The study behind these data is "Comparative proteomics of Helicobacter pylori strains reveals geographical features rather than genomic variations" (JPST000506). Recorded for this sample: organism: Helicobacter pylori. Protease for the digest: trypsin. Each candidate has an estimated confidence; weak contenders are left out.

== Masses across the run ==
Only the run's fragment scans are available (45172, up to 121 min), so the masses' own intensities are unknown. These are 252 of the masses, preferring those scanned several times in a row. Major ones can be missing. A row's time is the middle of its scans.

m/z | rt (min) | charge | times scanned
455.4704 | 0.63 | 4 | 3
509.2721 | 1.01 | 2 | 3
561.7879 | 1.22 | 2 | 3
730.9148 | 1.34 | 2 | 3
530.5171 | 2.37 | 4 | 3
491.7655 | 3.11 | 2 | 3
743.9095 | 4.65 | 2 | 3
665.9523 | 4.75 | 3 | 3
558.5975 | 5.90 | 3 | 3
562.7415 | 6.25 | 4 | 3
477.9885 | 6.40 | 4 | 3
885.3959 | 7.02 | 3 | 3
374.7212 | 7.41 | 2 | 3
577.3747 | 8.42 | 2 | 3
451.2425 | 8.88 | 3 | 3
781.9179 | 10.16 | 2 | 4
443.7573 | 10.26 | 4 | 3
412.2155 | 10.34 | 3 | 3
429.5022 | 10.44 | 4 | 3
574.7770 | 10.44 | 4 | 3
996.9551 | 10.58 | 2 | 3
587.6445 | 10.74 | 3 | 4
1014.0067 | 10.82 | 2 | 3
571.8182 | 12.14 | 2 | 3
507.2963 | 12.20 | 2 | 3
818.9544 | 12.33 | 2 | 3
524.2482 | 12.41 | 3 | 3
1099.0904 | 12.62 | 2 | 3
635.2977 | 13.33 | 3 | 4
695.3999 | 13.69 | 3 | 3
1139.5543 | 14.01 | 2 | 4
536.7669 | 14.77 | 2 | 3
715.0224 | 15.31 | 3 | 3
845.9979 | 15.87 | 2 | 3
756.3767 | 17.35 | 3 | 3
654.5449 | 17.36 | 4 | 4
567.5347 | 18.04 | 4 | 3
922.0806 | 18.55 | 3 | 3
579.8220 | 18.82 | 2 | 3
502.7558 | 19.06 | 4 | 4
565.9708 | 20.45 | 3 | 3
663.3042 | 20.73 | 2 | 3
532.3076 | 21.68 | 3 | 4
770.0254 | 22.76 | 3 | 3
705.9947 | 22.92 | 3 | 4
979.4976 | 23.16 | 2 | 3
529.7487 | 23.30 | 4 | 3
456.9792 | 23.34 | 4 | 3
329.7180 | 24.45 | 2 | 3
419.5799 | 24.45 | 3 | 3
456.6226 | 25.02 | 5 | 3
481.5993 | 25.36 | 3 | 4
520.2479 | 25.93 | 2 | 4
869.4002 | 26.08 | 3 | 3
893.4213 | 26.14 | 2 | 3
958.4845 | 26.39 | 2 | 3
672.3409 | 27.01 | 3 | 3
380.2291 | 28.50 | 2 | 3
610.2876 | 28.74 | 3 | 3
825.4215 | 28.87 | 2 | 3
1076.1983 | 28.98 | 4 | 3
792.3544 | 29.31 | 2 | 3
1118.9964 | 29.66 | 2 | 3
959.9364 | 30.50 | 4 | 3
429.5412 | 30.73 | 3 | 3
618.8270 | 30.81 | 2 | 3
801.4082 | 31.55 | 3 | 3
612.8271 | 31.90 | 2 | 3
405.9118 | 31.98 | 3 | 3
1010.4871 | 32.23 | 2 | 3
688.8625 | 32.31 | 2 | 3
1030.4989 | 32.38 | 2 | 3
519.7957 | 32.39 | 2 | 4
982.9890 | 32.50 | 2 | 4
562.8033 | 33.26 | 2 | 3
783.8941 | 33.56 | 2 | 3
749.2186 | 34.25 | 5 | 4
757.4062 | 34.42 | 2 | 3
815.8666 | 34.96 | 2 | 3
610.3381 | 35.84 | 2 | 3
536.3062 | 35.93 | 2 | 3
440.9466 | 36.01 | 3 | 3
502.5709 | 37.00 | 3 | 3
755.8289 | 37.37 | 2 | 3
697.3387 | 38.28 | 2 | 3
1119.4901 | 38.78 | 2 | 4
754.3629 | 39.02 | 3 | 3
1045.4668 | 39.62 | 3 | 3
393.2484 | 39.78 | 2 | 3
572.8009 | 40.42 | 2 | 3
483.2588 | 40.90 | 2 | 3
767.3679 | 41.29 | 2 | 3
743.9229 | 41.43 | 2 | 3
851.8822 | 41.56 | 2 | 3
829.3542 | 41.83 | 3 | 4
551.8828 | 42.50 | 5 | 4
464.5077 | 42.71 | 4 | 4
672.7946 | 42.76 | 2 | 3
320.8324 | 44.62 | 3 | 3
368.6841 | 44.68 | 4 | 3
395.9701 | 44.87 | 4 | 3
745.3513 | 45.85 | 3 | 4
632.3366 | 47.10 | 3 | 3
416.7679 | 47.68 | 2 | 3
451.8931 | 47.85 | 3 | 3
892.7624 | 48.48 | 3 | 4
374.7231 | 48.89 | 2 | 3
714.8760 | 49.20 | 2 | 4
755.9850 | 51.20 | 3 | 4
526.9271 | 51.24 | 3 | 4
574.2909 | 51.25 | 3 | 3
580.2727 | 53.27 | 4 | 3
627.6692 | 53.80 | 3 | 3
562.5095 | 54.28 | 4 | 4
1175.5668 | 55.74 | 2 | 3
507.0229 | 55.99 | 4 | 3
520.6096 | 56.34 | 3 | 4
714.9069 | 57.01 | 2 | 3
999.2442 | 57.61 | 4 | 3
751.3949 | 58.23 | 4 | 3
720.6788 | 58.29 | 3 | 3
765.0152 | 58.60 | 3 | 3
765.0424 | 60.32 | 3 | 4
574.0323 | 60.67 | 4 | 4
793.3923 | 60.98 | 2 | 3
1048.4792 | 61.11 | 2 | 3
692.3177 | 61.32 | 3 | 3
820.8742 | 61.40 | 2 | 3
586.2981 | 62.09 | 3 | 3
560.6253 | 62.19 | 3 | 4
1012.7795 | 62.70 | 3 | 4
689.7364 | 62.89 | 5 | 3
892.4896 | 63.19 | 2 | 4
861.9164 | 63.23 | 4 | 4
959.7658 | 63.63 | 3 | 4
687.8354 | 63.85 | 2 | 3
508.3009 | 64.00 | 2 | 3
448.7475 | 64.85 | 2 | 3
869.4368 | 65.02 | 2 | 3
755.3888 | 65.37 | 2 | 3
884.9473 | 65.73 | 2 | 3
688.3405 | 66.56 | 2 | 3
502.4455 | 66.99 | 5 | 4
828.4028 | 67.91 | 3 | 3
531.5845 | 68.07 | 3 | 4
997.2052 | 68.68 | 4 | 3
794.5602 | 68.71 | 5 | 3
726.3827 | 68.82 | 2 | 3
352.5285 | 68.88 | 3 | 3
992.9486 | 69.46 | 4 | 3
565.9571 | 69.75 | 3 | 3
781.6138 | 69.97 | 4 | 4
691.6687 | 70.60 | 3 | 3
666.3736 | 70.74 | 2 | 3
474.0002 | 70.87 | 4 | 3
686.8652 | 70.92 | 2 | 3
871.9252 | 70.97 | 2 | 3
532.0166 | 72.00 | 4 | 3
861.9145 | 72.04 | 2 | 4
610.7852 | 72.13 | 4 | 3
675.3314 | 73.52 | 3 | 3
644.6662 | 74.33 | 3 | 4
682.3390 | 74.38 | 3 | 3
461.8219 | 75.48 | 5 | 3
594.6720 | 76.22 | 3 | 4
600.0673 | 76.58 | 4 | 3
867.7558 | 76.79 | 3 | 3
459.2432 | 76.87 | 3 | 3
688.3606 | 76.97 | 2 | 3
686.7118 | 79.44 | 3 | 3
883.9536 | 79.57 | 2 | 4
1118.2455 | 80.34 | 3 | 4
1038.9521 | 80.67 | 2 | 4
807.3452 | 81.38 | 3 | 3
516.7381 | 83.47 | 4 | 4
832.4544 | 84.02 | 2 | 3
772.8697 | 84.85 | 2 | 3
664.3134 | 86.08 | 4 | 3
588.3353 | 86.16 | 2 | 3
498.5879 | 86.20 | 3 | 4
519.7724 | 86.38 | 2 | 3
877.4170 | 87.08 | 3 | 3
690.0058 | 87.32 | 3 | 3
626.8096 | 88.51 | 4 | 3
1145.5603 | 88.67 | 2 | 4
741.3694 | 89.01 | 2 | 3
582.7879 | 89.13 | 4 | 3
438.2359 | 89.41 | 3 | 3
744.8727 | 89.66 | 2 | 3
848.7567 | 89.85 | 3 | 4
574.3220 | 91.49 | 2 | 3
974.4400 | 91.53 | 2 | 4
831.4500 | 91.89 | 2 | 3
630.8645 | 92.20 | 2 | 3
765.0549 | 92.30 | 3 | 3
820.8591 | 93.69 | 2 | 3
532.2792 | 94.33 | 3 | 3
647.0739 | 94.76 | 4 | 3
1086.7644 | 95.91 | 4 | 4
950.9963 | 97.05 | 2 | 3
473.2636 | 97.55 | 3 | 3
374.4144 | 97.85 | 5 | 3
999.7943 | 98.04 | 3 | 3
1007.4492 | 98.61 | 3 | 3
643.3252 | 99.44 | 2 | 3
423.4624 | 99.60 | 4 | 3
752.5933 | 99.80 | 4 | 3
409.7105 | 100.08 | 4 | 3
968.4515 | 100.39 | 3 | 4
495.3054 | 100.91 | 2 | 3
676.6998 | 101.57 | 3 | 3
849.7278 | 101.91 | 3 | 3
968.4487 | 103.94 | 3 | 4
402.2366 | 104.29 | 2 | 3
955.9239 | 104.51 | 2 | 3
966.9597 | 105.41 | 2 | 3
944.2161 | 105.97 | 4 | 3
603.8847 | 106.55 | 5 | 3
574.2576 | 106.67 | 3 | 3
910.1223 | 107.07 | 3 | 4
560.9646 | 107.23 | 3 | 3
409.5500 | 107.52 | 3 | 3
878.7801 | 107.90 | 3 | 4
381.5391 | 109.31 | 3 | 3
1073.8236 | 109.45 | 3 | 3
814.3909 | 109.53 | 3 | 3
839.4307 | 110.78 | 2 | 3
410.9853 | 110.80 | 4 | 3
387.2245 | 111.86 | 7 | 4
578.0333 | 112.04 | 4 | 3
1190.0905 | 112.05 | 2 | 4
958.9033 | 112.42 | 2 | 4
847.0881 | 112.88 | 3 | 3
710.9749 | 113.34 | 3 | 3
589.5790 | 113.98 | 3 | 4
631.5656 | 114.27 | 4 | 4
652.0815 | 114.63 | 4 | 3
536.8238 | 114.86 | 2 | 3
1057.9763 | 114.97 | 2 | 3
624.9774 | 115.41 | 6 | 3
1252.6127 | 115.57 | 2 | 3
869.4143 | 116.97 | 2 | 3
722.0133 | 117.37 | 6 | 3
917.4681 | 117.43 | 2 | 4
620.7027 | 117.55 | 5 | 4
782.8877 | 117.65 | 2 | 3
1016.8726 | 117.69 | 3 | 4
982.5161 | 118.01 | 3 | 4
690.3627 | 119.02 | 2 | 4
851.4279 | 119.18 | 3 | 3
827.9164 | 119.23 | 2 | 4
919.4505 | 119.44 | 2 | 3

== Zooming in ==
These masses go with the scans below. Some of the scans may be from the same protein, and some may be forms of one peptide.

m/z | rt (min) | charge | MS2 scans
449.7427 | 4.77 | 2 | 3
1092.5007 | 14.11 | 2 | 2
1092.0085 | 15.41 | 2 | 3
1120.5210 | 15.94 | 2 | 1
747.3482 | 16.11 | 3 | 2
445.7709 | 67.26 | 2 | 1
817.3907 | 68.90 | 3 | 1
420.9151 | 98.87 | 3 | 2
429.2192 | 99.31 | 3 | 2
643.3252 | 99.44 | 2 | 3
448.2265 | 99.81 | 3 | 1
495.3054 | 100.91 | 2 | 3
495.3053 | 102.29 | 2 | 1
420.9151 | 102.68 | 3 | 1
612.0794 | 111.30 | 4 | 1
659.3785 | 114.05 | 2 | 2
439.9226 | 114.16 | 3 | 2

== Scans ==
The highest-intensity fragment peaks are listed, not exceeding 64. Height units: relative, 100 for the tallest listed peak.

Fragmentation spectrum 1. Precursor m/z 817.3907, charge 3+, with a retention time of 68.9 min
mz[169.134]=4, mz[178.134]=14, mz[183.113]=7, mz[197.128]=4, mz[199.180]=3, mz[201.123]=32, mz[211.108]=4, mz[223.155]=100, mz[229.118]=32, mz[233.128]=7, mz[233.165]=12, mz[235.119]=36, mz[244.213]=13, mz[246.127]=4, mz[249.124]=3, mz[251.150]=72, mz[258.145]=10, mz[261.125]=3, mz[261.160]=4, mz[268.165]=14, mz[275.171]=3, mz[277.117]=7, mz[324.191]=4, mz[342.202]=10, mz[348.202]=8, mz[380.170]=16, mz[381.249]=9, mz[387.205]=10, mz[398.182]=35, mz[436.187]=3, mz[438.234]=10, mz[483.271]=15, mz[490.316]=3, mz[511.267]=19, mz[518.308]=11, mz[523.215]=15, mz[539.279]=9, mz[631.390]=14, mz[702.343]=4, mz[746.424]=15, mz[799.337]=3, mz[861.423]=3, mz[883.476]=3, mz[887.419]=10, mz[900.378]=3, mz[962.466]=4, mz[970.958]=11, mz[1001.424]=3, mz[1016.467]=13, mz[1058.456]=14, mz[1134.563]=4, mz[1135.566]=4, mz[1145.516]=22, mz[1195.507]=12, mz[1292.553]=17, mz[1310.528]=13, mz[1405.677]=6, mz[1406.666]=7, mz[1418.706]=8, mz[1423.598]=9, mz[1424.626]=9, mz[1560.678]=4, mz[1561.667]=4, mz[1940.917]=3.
Ranked matches: no peptide assigned
A peptide near this m/z would explain some peaks: YPHIPVALHLDHGTTFESC(+57.02)EK, charge 3, m/z 817.73; its peaks: 261.125 = b2, 398.182 = b3, 436.187 = y3, 511.267 = b4, 523.215 = y4, 900.378 = y7, 1001.424 = y8, 1195.507 = y10, 1310.528 = y11, 1560.678 = y13, 1940.917 = y17

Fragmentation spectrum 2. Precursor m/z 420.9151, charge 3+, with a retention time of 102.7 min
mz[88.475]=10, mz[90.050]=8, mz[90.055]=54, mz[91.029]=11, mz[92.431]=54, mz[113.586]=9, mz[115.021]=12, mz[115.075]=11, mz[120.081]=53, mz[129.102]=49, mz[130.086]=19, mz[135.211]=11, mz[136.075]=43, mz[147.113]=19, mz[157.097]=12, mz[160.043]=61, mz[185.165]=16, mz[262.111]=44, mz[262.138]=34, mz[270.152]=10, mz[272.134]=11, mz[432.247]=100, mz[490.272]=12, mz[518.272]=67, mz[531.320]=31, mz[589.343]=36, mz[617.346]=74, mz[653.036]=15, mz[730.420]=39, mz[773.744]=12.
Ranked matches:
  DRVFVLVGLDK, probability 99%
Peak identities: 147.113 = y1, 262.138 = y2, 432.247 = y4, 531.320 = y5, 272.134 = b2, 518.272 = b4, 617.346 = b5, 730.420 = b6, 129.102 = y1-H2O, 130.086 = y1-NH3, 589.343 = a5, 157.097 = int(VG), 120.081 = Imm-F

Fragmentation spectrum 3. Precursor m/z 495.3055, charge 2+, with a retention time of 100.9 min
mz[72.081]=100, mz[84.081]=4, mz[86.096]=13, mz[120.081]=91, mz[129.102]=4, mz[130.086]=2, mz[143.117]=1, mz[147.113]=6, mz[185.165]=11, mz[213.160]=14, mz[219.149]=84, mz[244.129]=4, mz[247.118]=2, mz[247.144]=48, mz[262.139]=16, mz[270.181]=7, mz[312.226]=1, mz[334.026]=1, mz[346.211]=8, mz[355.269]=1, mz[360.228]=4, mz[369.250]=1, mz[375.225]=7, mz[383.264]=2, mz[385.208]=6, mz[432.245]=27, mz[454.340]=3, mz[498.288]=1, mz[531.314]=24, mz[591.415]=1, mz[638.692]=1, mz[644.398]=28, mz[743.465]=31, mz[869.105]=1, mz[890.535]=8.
Relative to scan 2, the neutral mass is about 271.13 Da lighter. The peaks in common include scan 2's y1, y2, y4 and y5. Moved by the same mass: scan 2's b4 to 247.144 (b2 here), b5 to 346.211 (b3 here).
Ranked matches:
  VFVLVGLDK, probability 99%
Peak identities: 147.113 = y1, 262.139 = y2, 375.225 = y3, 432.245 = y4, 531.314 = y5, 644.398 = y6, 743.465 = y7, 890.535 = y8, 247.144 = b2, 346.211 = b3, 129.102 = y1-H2O, 130.086 = y1-NH3, 244.129 = y2-H2O, 219.149 = a2, 185.165 = int(VL-CO), 213.160 = int(VL), 270.181 = int(LVG), 312.226 = int(VLV), 360.228 = int(FVL), 369.250 = int(VLVG), 383.264 = int(LVGL), 385.208 = int(VGLD), 72.081 = Imm-V, 84.081 = Imm-K-NH3, 86.096 = Imm-L/I, 120.081 = Imm-F

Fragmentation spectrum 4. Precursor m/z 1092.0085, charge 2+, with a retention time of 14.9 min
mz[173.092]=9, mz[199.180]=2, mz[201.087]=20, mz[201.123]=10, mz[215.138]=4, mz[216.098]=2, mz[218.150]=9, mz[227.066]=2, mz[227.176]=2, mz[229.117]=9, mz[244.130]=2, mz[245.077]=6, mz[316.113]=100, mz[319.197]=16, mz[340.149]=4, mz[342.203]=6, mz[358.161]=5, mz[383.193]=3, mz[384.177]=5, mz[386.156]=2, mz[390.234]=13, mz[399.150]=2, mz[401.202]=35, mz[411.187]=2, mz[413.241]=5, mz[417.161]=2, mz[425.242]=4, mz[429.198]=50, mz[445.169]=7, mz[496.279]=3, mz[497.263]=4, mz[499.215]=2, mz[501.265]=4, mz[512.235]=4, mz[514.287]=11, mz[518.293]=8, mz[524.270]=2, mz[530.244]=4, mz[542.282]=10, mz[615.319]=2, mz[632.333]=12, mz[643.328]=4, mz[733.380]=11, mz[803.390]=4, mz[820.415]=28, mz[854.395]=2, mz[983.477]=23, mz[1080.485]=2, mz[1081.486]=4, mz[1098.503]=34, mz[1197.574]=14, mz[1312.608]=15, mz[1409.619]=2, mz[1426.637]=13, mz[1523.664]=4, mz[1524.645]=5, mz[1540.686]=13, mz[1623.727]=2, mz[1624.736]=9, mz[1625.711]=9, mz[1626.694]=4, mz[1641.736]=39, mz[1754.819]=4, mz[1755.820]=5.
Ranked matches:
  AEDLITNNDVDYSTNQATAK, probability 99%
Peak identities: 218.150 = y2, 319.197 = y3, 390.234 = y4, 518.293 = y5, 632.333 = y6, 733.380 = y7, 820.415 = y8, 983.477 = y9, 1098.503 = y10, 1197.574 = y11, 1312.608 = y12, 1426.637 = y13, 1540.686 = y14, 1641.736 = y15, 1754.819 = y16, 201.087 = b2, 316.113 = b3, 429.198 = b4, 542.282 = b5, 643.328 = b6, 201.123 = y2-NH3, 501.265 = y5-NH3, 803.390 = y8-NH3, 1080.485 = y10-H2O, 1081.486 = y10-NH3, 1409.619 = y13-NH3, 1523.664 = y14-NH3, 1623.727 = y15-H2O, 411.187 = b4-H2O, 524.270 = b5-H2O, 854.395 = b8-NH3, 173.092 = a2, 401.202 = a4, 514.287 = a5, 199.180 = int(LI-CO), 215.138 = int(IT), 216.098 = int(TN), 227.066 = int(ED-H2O), 227.176 = int(LI), 229.117 = int(DL), 244.130 = int(ATA), 245.077 = int(ED), 340.149 = int(EDL-H2O), 342.203 = int(DLI), 358.161 = int(EDL), 445.169 = int(TNND), 1755.820 = y16 M+1

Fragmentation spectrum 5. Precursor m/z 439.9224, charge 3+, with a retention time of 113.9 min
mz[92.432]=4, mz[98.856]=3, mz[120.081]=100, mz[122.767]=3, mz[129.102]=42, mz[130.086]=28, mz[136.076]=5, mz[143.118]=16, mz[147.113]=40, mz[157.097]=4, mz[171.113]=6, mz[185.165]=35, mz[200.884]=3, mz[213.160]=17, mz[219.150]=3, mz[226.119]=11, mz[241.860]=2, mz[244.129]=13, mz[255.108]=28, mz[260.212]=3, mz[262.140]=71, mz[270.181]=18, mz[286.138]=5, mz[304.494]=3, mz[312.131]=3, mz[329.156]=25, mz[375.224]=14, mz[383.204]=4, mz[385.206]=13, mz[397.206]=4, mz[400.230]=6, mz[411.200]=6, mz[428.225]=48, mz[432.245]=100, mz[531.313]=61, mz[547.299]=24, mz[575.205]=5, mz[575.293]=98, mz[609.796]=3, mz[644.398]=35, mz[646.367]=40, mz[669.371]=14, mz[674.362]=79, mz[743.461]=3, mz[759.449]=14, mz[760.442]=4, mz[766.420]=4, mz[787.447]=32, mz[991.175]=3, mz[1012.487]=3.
Relative to scan 2, this peptide measures about 57.02 Da heavier. Recurring here: that scan's y1, y2, y4 and y5. Moved by the same mass: scan 2's b2 to 329.156, b4 to 575.293, b5 to 674.362, b6 to 787.447.
Ranked matches:
  (+57.02)-DRVFVLVGLDK, probability 70%
Peak identities: 147.113 = y1, 262.140 = y2, 375.224 = y3, 432.245 = y4, 531.313 = y5, 644.398 = y6, 743.461 = y7, 329.156 = b2, 428.225 = b3, 575.293 = b4, 674.362 = b5, 787.447 = b6, 129.102 = y1-H2O, 130.086 = y1-NH3, 244.129 = y2-H2O, 312.131 = b2-NH3, 411.200 = b3-NH3, 400.230 = a3, 547.299 = a4, 646.367 = a5, 759.449 = a6, 143.118 = int(GL-CO), 157.097 = int(VG), 171.113 = int(GL), 185.165 = int(VL-CO), 213.160 = int(VL), 270.181 = int(LVG), 286.138 = int(GLD), 385.206 = int(VGLD), 120.081 = Imm-F

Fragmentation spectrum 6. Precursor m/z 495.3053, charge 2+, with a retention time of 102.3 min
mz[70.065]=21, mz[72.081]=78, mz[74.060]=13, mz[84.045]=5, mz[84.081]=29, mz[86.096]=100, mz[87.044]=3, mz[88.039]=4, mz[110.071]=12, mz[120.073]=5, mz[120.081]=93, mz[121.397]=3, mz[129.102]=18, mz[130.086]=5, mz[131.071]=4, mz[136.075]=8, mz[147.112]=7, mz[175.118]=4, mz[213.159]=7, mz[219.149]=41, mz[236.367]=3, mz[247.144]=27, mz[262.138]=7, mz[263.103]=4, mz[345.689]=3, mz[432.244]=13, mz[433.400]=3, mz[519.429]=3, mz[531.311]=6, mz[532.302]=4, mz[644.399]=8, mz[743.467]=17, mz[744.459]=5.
The same precursor as scan 3. The peaks in common include that scan's b2, y1, y2, y4, y5, y6 and y7.
Ranked matches:
  VFVLVGLDK, probability 99%
Peak identities: 147.112 = y1, 262.138 = y2, 432.244 = y4, 531.311 = y5, 644.399 = y6, 743.467 = y7, 247.144 = b2, 129.102 = y1-H2O, 130.086 = y1-NH3, 219.149 = a2, 213.159 = int(VL), 72.081 = Imm-V, 84.081 = Imm-K-NH3, 86.096 = Imm-L/I, 88.039 = Imm-D, 120.081 = Imm-F

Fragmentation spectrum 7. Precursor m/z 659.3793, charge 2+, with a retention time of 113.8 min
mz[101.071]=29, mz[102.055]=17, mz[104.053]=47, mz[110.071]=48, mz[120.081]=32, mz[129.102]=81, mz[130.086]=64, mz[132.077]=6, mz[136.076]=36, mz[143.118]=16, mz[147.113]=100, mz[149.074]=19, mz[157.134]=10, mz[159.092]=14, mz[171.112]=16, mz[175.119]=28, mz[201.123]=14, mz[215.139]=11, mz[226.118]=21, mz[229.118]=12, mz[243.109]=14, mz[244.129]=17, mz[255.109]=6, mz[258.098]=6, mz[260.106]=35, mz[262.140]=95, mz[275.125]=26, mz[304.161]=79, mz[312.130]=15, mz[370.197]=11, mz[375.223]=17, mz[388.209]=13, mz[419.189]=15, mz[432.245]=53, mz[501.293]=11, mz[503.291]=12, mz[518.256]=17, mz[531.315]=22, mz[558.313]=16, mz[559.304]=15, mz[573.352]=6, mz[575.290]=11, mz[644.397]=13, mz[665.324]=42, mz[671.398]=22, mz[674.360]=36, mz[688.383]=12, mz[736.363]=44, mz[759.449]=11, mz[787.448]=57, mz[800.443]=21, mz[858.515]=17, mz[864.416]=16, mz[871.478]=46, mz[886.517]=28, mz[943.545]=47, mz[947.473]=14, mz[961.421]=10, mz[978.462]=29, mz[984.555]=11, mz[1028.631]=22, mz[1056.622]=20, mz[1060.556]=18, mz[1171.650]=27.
Relative to scan 2, the neutral mass is about 57.02 Da heavier. Shared peaks include that scan's y1, y2, y4 and y5. Moved by the same mass: scan 2's b4 to 575.290, b5 to 674.360, b6 to 787.448.
Ranked matches:
  D(+57.02)RVFVLVGLDK, probability 55%
  (+57.02)-DRVFVLVGLDK, probability 25%
Same sequence; the site is what is uncertain.
Peak identities (first sequence): 147.113 = y1, 262.140 = y2, 375.223 = y3, 432.245 = y4, 531.315 = y5, 644.397 = y6, 573.352 = y10²⁺, 575.290 = b4, 674.360 = b5, 787.448 = b6, 886.517 = b7, 943.545 = b8, 1056.622 = b9, 1171.650 = b10, 129.102 = y1-H2O, 130.086 = y1-NH3, 244.129 = y2-H2O, 312.130 = b2-NH3, 759.449 = a6, 858.515 = a7, 1028.631 = a9, 120.081 = Imm-F

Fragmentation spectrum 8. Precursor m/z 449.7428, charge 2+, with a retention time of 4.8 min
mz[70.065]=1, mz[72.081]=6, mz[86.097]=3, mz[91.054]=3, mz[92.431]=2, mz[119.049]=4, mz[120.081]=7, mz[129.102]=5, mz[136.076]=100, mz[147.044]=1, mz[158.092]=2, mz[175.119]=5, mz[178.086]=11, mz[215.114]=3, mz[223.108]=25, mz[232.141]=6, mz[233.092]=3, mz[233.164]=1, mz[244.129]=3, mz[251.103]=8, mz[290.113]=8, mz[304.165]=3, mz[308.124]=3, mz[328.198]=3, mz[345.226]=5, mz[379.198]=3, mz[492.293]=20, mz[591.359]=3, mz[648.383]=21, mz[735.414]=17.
Ranked matches:
  YSGVFLGR, probability 99%
Peak identities: 175.119 = y1, 232.141 = y2, 345.226 = y3, 492.293 = y4, 591.359 = y5, 648.383 = y6, 735.414 = y7, 251.103 = b2, 308.124 = b3, 158.092 = y1-NH3, 215.114 = y2-NH3, 328.198 = y3-NH3, 233.092 = b2-H2O, 290.113 = b3-H2O, 223.108 = a2, 244.129 = int(SGV), 304.165 = int(GVF), 72.081 = Imm-V, 86.097 = Imm-L/I, 120.081 = Imm-F, 136.076 = Imm-Y

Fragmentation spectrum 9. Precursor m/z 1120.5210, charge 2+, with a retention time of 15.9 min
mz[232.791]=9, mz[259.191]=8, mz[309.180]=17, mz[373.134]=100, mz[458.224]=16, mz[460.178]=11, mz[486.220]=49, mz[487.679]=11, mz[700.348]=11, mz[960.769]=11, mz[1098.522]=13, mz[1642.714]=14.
Ranked matches:
  (+57.02)-AEDLITNNDVDYSTNQATAK, probability 40%
Peak identities: 1098.522 = y10, 373.134 = b3, 486.220 = b4, 700.348 = b6, 458.224 = a4

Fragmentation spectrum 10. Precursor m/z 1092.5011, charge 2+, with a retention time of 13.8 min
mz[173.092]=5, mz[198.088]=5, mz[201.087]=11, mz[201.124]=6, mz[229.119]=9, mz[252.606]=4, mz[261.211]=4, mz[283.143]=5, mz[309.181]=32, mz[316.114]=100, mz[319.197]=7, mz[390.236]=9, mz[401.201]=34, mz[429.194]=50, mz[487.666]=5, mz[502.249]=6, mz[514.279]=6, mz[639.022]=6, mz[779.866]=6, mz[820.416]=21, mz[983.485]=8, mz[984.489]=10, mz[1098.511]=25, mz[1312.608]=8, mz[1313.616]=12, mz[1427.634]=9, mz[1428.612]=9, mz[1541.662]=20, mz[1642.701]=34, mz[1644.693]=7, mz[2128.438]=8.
Against scan 4, this peptide measures about 0.99 Da heavier. Recurring here: scan 4's b3, b4, y3, y4, y8, y9, y10 and y12. Shifted by that mass: that scan's y13 to 1427.634, y14 to 1541.662, y15 to 1642.701.
Ranked matches:
  AEDLITNN(+0.98)DVDYSTNQATAK, probability 90%
  AEDLITN(+0.98)NDVDYSTNQATAK, probability 10%
Same sequence; the site is what is uncertain.
Peak identities (first sequence): 319.197 = y3, 390.236 = y4, 820.416 = y8, 983.485 = y9, 1098.511 = y10, 1312.608 = y12, 1427.634 = y13, 1541.662 = y14, 1642.701 = y15, 201.087 = b2, 316.114 = b3, 429.194 = b4, 201.124 = y2-NH3, 173.092 = a2, 401.201 = a4, 229.119 = int(DL), 984.489 = y9 M+1, 1313.616 = y12 M+1

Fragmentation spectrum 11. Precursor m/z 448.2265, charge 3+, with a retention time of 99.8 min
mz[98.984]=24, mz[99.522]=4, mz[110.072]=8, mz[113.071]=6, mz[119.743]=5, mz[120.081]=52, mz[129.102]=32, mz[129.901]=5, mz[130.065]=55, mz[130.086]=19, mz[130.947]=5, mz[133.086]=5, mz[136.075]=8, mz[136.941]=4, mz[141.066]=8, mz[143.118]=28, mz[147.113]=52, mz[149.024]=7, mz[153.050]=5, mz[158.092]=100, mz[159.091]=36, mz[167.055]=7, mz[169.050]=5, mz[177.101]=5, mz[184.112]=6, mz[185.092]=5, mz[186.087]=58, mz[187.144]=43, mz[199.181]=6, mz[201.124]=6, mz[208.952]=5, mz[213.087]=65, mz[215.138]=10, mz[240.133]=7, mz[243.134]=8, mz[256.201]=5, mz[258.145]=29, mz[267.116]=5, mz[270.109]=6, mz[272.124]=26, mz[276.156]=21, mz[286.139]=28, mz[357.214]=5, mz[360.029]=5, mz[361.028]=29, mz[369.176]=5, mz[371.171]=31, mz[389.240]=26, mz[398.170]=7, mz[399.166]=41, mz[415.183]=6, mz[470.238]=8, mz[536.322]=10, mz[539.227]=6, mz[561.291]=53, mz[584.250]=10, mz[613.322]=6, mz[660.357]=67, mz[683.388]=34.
Ranked matches:
  (+57.02)-GAPDWVVGDLEK, probability 70%
Peak identities: 147.113 = y1, 276.156 = y2, 389.240 = y3, 561.291 = y5, 660.357 = y6, 186.087 = b2, 398.170 = b4, 584.250 = b5, 129.102 = y1-H2O, 130.086 = y1-NH3, 258.145 = y2-H2O, 158.092 = a2, 185.092 = int(PD-CO), 213.087 = int(PD), 215.138 = int(LE-CO), 243.134 = int(LE), 272.124 = int(VGD), 286.139 = int(GDL), 399.166 = int(PDW), 415.183 = int(GDLE), 159.091 = Imm-W

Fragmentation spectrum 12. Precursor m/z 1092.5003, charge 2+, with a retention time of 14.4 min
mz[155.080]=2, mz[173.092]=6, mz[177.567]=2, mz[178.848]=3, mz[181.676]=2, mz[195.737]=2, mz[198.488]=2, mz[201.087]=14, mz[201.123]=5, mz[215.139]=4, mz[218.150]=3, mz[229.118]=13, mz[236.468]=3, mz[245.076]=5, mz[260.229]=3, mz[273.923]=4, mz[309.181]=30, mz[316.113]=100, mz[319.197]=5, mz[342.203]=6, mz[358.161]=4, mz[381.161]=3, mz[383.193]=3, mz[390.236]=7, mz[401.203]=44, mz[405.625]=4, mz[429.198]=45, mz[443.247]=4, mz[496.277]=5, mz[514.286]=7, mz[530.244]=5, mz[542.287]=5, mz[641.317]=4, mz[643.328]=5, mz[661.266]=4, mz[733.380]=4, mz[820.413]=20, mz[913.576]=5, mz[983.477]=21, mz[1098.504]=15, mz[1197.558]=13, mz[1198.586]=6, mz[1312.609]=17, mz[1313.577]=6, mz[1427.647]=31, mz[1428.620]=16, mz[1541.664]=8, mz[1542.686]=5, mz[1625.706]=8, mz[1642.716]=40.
The same precursor as scan 10. The peaks in common include that scan's y3, y4, y8, y9, y10, y12, y14 and y15.
Ranked matches:
  AEDLITNN(+0.98)DVDYSTNQATAK, probability 95%
Peak identities: 218.150 = y2, 319.197 = y3, 390.236 = y4, 733.380 = y7, 820.413 = y8, 983.477 = y9, 1098.504 = y10, 1197.558 = y11, 1312.609 = y12, 1541.664 = y14, 1642.716 = y15, 201.087 = b2, 316.113 = b3, 429.198 = b4, 542.287 = b5, 643.328 = b6, 201.123 = y2-NH3, 1625.706 = y15-NH3, 173.092 = a2, 401.203 = a4, 514.286 = a5, 215.139 = int(IT), 229.118 = int(DL), 245.076 = int(ED), 342.203 = int(DLI), 358.161 = int(EDL), 443.247 = int(DLIT)

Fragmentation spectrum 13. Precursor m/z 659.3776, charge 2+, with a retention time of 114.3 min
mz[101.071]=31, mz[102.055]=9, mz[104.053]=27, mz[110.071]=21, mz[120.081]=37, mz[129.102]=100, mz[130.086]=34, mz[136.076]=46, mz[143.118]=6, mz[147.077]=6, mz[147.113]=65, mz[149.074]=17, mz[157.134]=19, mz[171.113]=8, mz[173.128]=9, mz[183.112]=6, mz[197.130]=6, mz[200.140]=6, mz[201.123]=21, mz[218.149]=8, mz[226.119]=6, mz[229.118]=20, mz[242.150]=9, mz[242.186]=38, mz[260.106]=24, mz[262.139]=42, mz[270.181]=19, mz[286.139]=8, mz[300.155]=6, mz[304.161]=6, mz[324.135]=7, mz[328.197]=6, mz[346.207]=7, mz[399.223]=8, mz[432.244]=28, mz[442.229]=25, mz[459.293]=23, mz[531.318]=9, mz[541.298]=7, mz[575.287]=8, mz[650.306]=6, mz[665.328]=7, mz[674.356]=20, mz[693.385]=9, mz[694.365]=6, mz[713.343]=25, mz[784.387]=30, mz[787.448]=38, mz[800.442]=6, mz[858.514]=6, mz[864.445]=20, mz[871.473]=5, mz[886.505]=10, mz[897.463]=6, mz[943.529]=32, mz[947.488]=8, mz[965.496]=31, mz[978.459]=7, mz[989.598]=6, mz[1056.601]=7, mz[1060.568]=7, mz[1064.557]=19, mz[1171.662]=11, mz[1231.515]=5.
Against scan 2, this peptide measures about 57.02 Da heavier. Shared peaks include that scan's y1, y2, y4 and y5. Moved by the same mass: that scan's b4 to 575.287, b5 to 674.356, b6 to 787.448.
Ranked matches:
  D(+57.02)RVFVLVGLDK, probability 50%
  (+57.02)-DRVFVLVGLDK, probability 10%
Same sequence; the site is what is uncertain.
Peak identities (first sequence): 147.113 = y1, 262.139 = y2, 432.244 = y4, 531.318 = y5, 989.598 = y9, 575.287 = b4, 674.356 = b5, 787.448 = b6, 886.505 = b7, 943.529 = b8, 1056.601 = b9, 1171.662 = b10, 129.102 = y1-H2O, 130.086 = y1-NH3, 858.514 = a7, 270.181 = int(LVG), 286.139 = int(GLD), 459.293 = int(VFVL), 120.081 = Imm-F

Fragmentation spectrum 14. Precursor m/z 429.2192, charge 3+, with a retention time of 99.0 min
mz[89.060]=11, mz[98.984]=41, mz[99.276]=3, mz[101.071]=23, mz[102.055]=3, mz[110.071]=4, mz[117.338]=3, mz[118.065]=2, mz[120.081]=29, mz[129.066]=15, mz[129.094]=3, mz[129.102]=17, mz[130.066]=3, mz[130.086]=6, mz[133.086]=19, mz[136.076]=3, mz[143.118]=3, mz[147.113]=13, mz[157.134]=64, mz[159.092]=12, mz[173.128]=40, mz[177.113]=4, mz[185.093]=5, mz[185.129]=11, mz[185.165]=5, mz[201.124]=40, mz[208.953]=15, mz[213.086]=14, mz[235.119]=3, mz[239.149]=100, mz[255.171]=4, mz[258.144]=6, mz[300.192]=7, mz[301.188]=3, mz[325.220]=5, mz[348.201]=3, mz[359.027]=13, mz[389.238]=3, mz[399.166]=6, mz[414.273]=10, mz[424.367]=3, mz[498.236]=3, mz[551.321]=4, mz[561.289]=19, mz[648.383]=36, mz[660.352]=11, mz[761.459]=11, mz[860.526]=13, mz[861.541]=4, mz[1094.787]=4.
Ranked matches:
  GAPDWVVGDLEK, probability 90%
Peak identities: 147.113 = y1, 389.238 = y3, 561.289 = y5, 660.352 = y6, 129.066 = b2, 129.102 = y1-H2O, 130.086 = y1-NH3, 258.144 = y2-H2O, 130.066 = y2-NH3²⁺, 101.071 = a2, 102.055 = Imm-E, 159.092 = Imm-W

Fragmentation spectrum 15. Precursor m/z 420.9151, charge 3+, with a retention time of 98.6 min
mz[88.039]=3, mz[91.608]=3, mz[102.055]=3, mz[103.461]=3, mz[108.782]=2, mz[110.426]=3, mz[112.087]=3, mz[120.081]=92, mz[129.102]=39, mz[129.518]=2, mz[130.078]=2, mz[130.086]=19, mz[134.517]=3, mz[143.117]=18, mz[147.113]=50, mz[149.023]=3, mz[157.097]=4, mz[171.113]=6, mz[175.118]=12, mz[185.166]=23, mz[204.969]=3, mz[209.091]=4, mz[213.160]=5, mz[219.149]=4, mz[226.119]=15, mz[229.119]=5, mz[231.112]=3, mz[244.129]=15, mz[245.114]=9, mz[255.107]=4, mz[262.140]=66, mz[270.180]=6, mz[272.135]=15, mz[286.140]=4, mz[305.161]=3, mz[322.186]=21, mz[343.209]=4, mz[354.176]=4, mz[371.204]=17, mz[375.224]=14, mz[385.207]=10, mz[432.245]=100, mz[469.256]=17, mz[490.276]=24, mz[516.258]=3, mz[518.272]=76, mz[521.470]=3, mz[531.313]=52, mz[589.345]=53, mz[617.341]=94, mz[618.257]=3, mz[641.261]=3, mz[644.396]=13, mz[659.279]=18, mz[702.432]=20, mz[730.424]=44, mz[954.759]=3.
The same precursor as scan 2, but 4 min earlier. Shared peaks include scan 2's b2, b4, b5, b6, y1, y2, y4 and y5.
Ranked matches:
  DRVFVLVGLDK, probability 99%
Peak identities: 147.113 = y1, 262.140 = y2, 375.224 = y3, 432.245 = y4, 531.313 = y5, 644.396 = y6, 272.135 = b2, 371.204 = b3, 518.272 = b4, 617.341 = b5, 730.424 = b6, 129.102 = y1-H2O, 130.086 = y1-NH3, 244.129 = y2-H2O, 245.114 = y2-NH3, 255.107 = b2-NH3, 354.176 = b3-NH3, 88.039 = a1, 343.209 = a3, 490.276 = a4, 589.345 = a5, 702.432 = a6, 143.117 = int(GL-CO), 157.097 = int(VG), 171.113 = int(GL), 185.166 = int(VL-CO), 213.160 = int(VL), 229.119 = int(LD), 270.180 = int(LVG), 286.140 = int(GLD), 385.207 = int(VGLD), 112.087 = Imm-R-NH3, 120.081 = Imm-F

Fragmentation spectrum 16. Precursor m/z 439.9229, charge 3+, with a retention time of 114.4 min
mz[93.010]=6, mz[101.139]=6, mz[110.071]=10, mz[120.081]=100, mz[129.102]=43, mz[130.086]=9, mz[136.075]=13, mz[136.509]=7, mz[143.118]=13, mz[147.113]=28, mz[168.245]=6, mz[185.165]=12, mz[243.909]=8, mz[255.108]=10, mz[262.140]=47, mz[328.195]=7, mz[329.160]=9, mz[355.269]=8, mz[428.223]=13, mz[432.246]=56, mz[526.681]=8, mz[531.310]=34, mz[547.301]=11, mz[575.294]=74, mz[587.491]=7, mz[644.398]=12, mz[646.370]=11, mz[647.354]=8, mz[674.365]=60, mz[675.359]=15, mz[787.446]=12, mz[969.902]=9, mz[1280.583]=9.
Relative to scan 2, the neutral mass is about 57.02 Da heavier. Shared peaks include scan 2's y1, y2, y4 and y5. Shifted by that mass: scan 2's b2 to 329.160, b4 to 575.294, b5 to 674.365, b6 to 787.446.
Ranked matches:
  (+57.02)-DRVFVLVGLDK, probability 50%
  D(+57.02)RVFVLVGLDK, probability 15%
Same sequence; the site is what is uncertain.
Peak identities (first sequence): 147.113 = y1, 262.140 = y2, 432.246 = y4, 531.310 = y5, 644.398 = y6, 329.160 = b2, 428.223 = b3, 575.294 = b4, 674.365 = b5, 787.446 = b6, 129.102 = y1-H2O, 130.086 = y1-NH3, 547.301 = a4, 646.370 = a5, 120.081 = Imm-F

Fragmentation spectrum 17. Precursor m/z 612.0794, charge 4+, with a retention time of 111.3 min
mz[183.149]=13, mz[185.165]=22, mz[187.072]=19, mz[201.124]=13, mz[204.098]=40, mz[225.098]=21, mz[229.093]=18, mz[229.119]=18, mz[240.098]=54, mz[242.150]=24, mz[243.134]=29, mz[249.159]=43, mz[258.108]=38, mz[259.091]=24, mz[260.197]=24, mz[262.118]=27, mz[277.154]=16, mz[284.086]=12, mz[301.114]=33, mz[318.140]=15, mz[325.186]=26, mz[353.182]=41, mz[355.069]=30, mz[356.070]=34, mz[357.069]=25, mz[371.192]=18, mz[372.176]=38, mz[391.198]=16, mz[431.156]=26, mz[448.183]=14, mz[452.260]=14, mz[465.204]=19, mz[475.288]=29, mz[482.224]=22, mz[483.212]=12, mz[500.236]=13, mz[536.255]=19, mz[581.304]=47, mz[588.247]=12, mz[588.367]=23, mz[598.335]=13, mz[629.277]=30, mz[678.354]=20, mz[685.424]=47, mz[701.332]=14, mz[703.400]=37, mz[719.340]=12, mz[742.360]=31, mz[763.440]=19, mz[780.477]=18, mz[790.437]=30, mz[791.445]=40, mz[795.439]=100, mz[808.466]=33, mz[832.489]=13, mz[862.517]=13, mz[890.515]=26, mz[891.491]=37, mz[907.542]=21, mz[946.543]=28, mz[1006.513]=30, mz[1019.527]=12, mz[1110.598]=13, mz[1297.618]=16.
Ranked matches:
  QALREPIVIQYDSHPYFQIK, probability 90%
Peak identities: 260.197 = y2, 795.439 = y6, 1019.527 = y8, 1297.618 = y10, 598.335 = b5, 808.466 = b7, 907.542 = b8, 452.260 = b4-NH3, 581.304 = b5-NH3, 678.354 = b6-NH3, 791.445 = b7-NH3, 890.515 = b8-NH3, 780.477 = a7

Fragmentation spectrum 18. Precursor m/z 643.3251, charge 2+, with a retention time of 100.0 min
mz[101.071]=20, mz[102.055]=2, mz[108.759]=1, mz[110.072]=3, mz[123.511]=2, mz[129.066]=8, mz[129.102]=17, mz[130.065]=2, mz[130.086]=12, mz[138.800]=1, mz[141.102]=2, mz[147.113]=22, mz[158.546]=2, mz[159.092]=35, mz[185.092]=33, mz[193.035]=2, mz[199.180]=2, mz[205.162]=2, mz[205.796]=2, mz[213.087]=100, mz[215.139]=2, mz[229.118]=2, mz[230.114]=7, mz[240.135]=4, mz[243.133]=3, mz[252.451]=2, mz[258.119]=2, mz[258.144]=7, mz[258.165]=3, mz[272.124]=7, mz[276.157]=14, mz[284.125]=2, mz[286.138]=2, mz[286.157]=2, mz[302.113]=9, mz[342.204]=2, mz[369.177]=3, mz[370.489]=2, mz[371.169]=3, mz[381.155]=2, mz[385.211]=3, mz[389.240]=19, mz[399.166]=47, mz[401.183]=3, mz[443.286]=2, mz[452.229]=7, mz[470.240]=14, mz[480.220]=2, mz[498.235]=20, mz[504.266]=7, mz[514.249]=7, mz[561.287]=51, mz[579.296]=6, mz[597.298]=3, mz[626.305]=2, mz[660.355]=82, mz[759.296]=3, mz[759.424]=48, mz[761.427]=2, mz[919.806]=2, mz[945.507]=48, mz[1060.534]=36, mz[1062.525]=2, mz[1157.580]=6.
The same neutral mass as scan 14, at another charge. The peaks in common include that scan's b2, y1, y3, y5 and y6.
Ranked matches:
  GAPDWVVGDLEK, probability 99%
Peak identities: 147.113 = y1, 276.157 = y2, 389.240 = y3, 504.266 = y4, 561.287 = y5, 660.355 = y6, 759.424 = y7, 945.507 = y8, 1060.534 = y9, 1157.580 = y10, 579.296 = y10²⁺, 129.066 = b2, 129.102 = y1-H2O, 130.086 = y1-NH3, 258.144 = y2-H2O, 101.071 = a2, 185.092 = int(PD-CO), 213.087 = int(PD), 215.139 = int(LE-CO), 229.118 = int(DL), 243.133 = int(LE), 272.124 = int(VGD), 284.125 = int(APD), 286.138 = int(GDL), 286.157 = int(WV), 302.113 = int(DW), 385.211 = int(VGDL), 399.166 = int(PDW), 401.183 = int(DWV), 498.235 = int(PDWV), 102.055 = Imm-E, 159.092 = Imm-W

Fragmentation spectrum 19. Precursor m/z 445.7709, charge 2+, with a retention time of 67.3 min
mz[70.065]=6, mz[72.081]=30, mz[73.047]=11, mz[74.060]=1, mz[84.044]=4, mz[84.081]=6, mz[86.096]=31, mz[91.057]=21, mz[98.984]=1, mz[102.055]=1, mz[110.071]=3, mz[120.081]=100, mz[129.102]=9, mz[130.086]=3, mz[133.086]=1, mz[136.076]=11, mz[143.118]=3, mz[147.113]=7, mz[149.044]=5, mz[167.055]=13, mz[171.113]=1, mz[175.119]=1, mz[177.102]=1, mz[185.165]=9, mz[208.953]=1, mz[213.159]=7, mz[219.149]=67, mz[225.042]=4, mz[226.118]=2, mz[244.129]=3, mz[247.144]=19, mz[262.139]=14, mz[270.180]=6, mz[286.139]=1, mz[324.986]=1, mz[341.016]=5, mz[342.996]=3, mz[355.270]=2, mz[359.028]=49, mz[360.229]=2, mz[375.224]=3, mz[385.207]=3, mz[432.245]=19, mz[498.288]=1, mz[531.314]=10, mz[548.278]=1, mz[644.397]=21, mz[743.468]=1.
Against scan 6, the neutral mass is about 99.07 Da lighter. Recurring here: scan 6's y1, y2, y4, y5, y6 and y7.
Ranked matches:
  FVLVGLDK, probability 99%
Peak identities: 147.113 = y1, 262.139 = y2, 375.224 = y3, 432.245 = y4, 531.314 = y5, 644.397 = y6, 743.468 = y7, 247.144 = b2, 360.229 = b3, 129.102 = y1-H2O, 130.086 = y1-NH3, 244.129 = y2-H2O, 219.149 = a2, 143.118 = int(GL-CO), 171.113 = int(GL), 185.165 = int(VL-CO), 213.159 = int(VL), 270.180 = int(LVG), 286.139 = int(GLD), 385.207 = int(VGLD), 72.081 = Imm-V, 84.081 = Imm-K-NH3, 86.096 = Imm-L/I, 120.081 = Imm-F

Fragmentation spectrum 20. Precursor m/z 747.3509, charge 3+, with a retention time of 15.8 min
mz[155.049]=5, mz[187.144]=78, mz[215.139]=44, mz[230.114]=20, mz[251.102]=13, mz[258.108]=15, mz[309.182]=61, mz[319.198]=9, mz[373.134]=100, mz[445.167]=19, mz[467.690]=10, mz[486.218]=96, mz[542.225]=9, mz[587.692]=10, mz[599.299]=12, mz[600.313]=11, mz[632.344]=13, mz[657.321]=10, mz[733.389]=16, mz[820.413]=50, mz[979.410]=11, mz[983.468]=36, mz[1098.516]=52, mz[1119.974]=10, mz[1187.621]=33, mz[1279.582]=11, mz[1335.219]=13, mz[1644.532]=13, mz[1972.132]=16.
Relative to scan 4, this peptide measures about 57.03 Da heavier. Recurring here: scan 4's y3, y6, y7, y8, y9 and y10. Shifted by that mass: that scan's b2 to 258.108, b3 to 373.134, b4 to 486.218, b5 to 599.299.
Ranked matches:
  (+57.02)-AEDLITNNDVDYSTNQATAK, probability 70%
Peak identities: 319.198 = y3, 632.344 = y6, 733.389 = y7, 820.413 = y8, 983.468 = y9, 1098.516 = y10, 258.108 = b2, 373.134 = b3, 486.218 = b4, 599.299 = b5, 230.114 = a2, 187.144 = int(IT-CO), 215.139 = int(IT), 251.102 = int(YS), 445.167 = int(TNND)

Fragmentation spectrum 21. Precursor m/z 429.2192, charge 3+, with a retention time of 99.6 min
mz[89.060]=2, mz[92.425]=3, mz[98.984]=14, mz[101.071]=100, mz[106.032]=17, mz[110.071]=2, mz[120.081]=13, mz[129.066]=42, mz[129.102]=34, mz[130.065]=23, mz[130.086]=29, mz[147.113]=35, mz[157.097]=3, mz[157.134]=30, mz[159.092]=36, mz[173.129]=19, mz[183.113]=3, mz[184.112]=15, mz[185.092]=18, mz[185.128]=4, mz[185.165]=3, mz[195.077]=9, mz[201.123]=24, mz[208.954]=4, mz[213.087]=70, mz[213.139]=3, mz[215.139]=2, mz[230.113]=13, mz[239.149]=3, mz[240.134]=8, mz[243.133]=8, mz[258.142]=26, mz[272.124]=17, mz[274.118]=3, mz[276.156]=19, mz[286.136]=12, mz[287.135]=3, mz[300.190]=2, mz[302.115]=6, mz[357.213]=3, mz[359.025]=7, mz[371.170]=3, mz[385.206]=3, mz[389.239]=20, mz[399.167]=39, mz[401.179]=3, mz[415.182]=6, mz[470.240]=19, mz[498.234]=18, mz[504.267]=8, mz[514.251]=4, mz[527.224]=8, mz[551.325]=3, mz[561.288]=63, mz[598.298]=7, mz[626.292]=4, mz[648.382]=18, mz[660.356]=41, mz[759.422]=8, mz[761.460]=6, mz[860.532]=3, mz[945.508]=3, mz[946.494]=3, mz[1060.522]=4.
Same precursor as scan 14. The peaks in common include scan 14's b2, y1, y3, y5 and y6.
Ranked matches:
  GAPDWVVGDLEK, probability 99%
Peak identities: 147.113 = y1, 276.156 = y2, 389.239 = y3, 504.267 = y4, 561.288 = y5, 660.356 = y6, 759.422 = y7, 945.508 = y8, 1060.522 = y9, 129.066 = b2, 527.224 = b5, 626.292 = b6, 129.102 = y1-H2O, 130.086 = y1-NH3, 258.142 = y2-H2O, 101.071 = a2, 598.298 = a6, 157.097 = int(VG), 185.092 = int(PD-CO), 213.087 = int(PD), 215.139 = int(LE-CO), 243.133 = int(LE), 272.124 = int(VGD), 274.118 = int(DW-CO), 302.115 = int(DW), 385.206 = int(VGDL), 399.167 = int(PDW), 401.179 = int(DWV), 415.182 = int(GDLE), 498.234 = int(PDWV), 159.092 = Imm-W

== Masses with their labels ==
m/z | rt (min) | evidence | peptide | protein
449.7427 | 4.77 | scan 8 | YSGVFLGR | lpp20
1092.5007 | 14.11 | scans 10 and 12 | AEDLITNN(+0.98)DVDYSTNQATAK | lpp20
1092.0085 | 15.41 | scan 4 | AEDLITNNDVDYSTNQATAK | lpp20
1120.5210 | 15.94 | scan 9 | (+57.02)-AEDLITNNDVDYSTNQATAK (only a guess) | lpp20, if the peptide is right
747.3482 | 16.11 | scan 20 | (+57.02)-AEDLITNNDVDYSTNQATAK (uncertain) | lpp20, if the peptide is right
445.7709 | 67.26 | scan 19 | FVLVGLDK | lpp20
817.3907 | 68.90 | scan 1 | unknown | -
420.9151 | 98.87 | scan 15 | DRVFVLVGLDK | lpp20
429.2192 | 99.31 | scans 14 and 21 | GAPDWVVGDLEK | lpp20
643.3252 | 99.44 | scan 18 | GAPDWVVGDLEK | lpp20
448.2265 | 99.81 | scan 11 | (+57.02)-GAPDWVVGDLEK (uncertain) | lpp20, if the peptide is right
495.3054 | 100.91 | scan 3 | VFVLVGLDK | lpp20
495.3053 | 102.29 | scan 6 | VFVLVGLDK | lpp20
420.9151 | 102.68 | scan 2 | DRVFVLVGLDK | lpp20
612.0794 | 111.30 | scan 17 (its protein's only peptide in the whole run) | QALREPIVIQYDSHPYFQIK | Lipopolysaccharide biosynthesis protein (A0A377RRI9) (rests on one peptide)
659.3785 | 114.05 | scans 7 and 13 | D(+57.02)RVFVLVGLDK (site uncertain) | lpp20
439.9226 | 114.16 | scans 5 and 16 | (+57.02)-DRVFVLVGLDK (uncertain) | lpp20, if the peptide is right

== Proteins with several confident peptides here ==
- Scans 2, 3, 4, 6, 7, 8, 10, 12, 14, 15, 18, 19 and 21: 6 peptides of LPP20 lipoprotein (lpp20, P0A0V0). These scans cover residues 43-54, 61-88 and 150-160 of its 175 residues. Scans 5, 9, 11, 13, 16 and 20 may belong here too.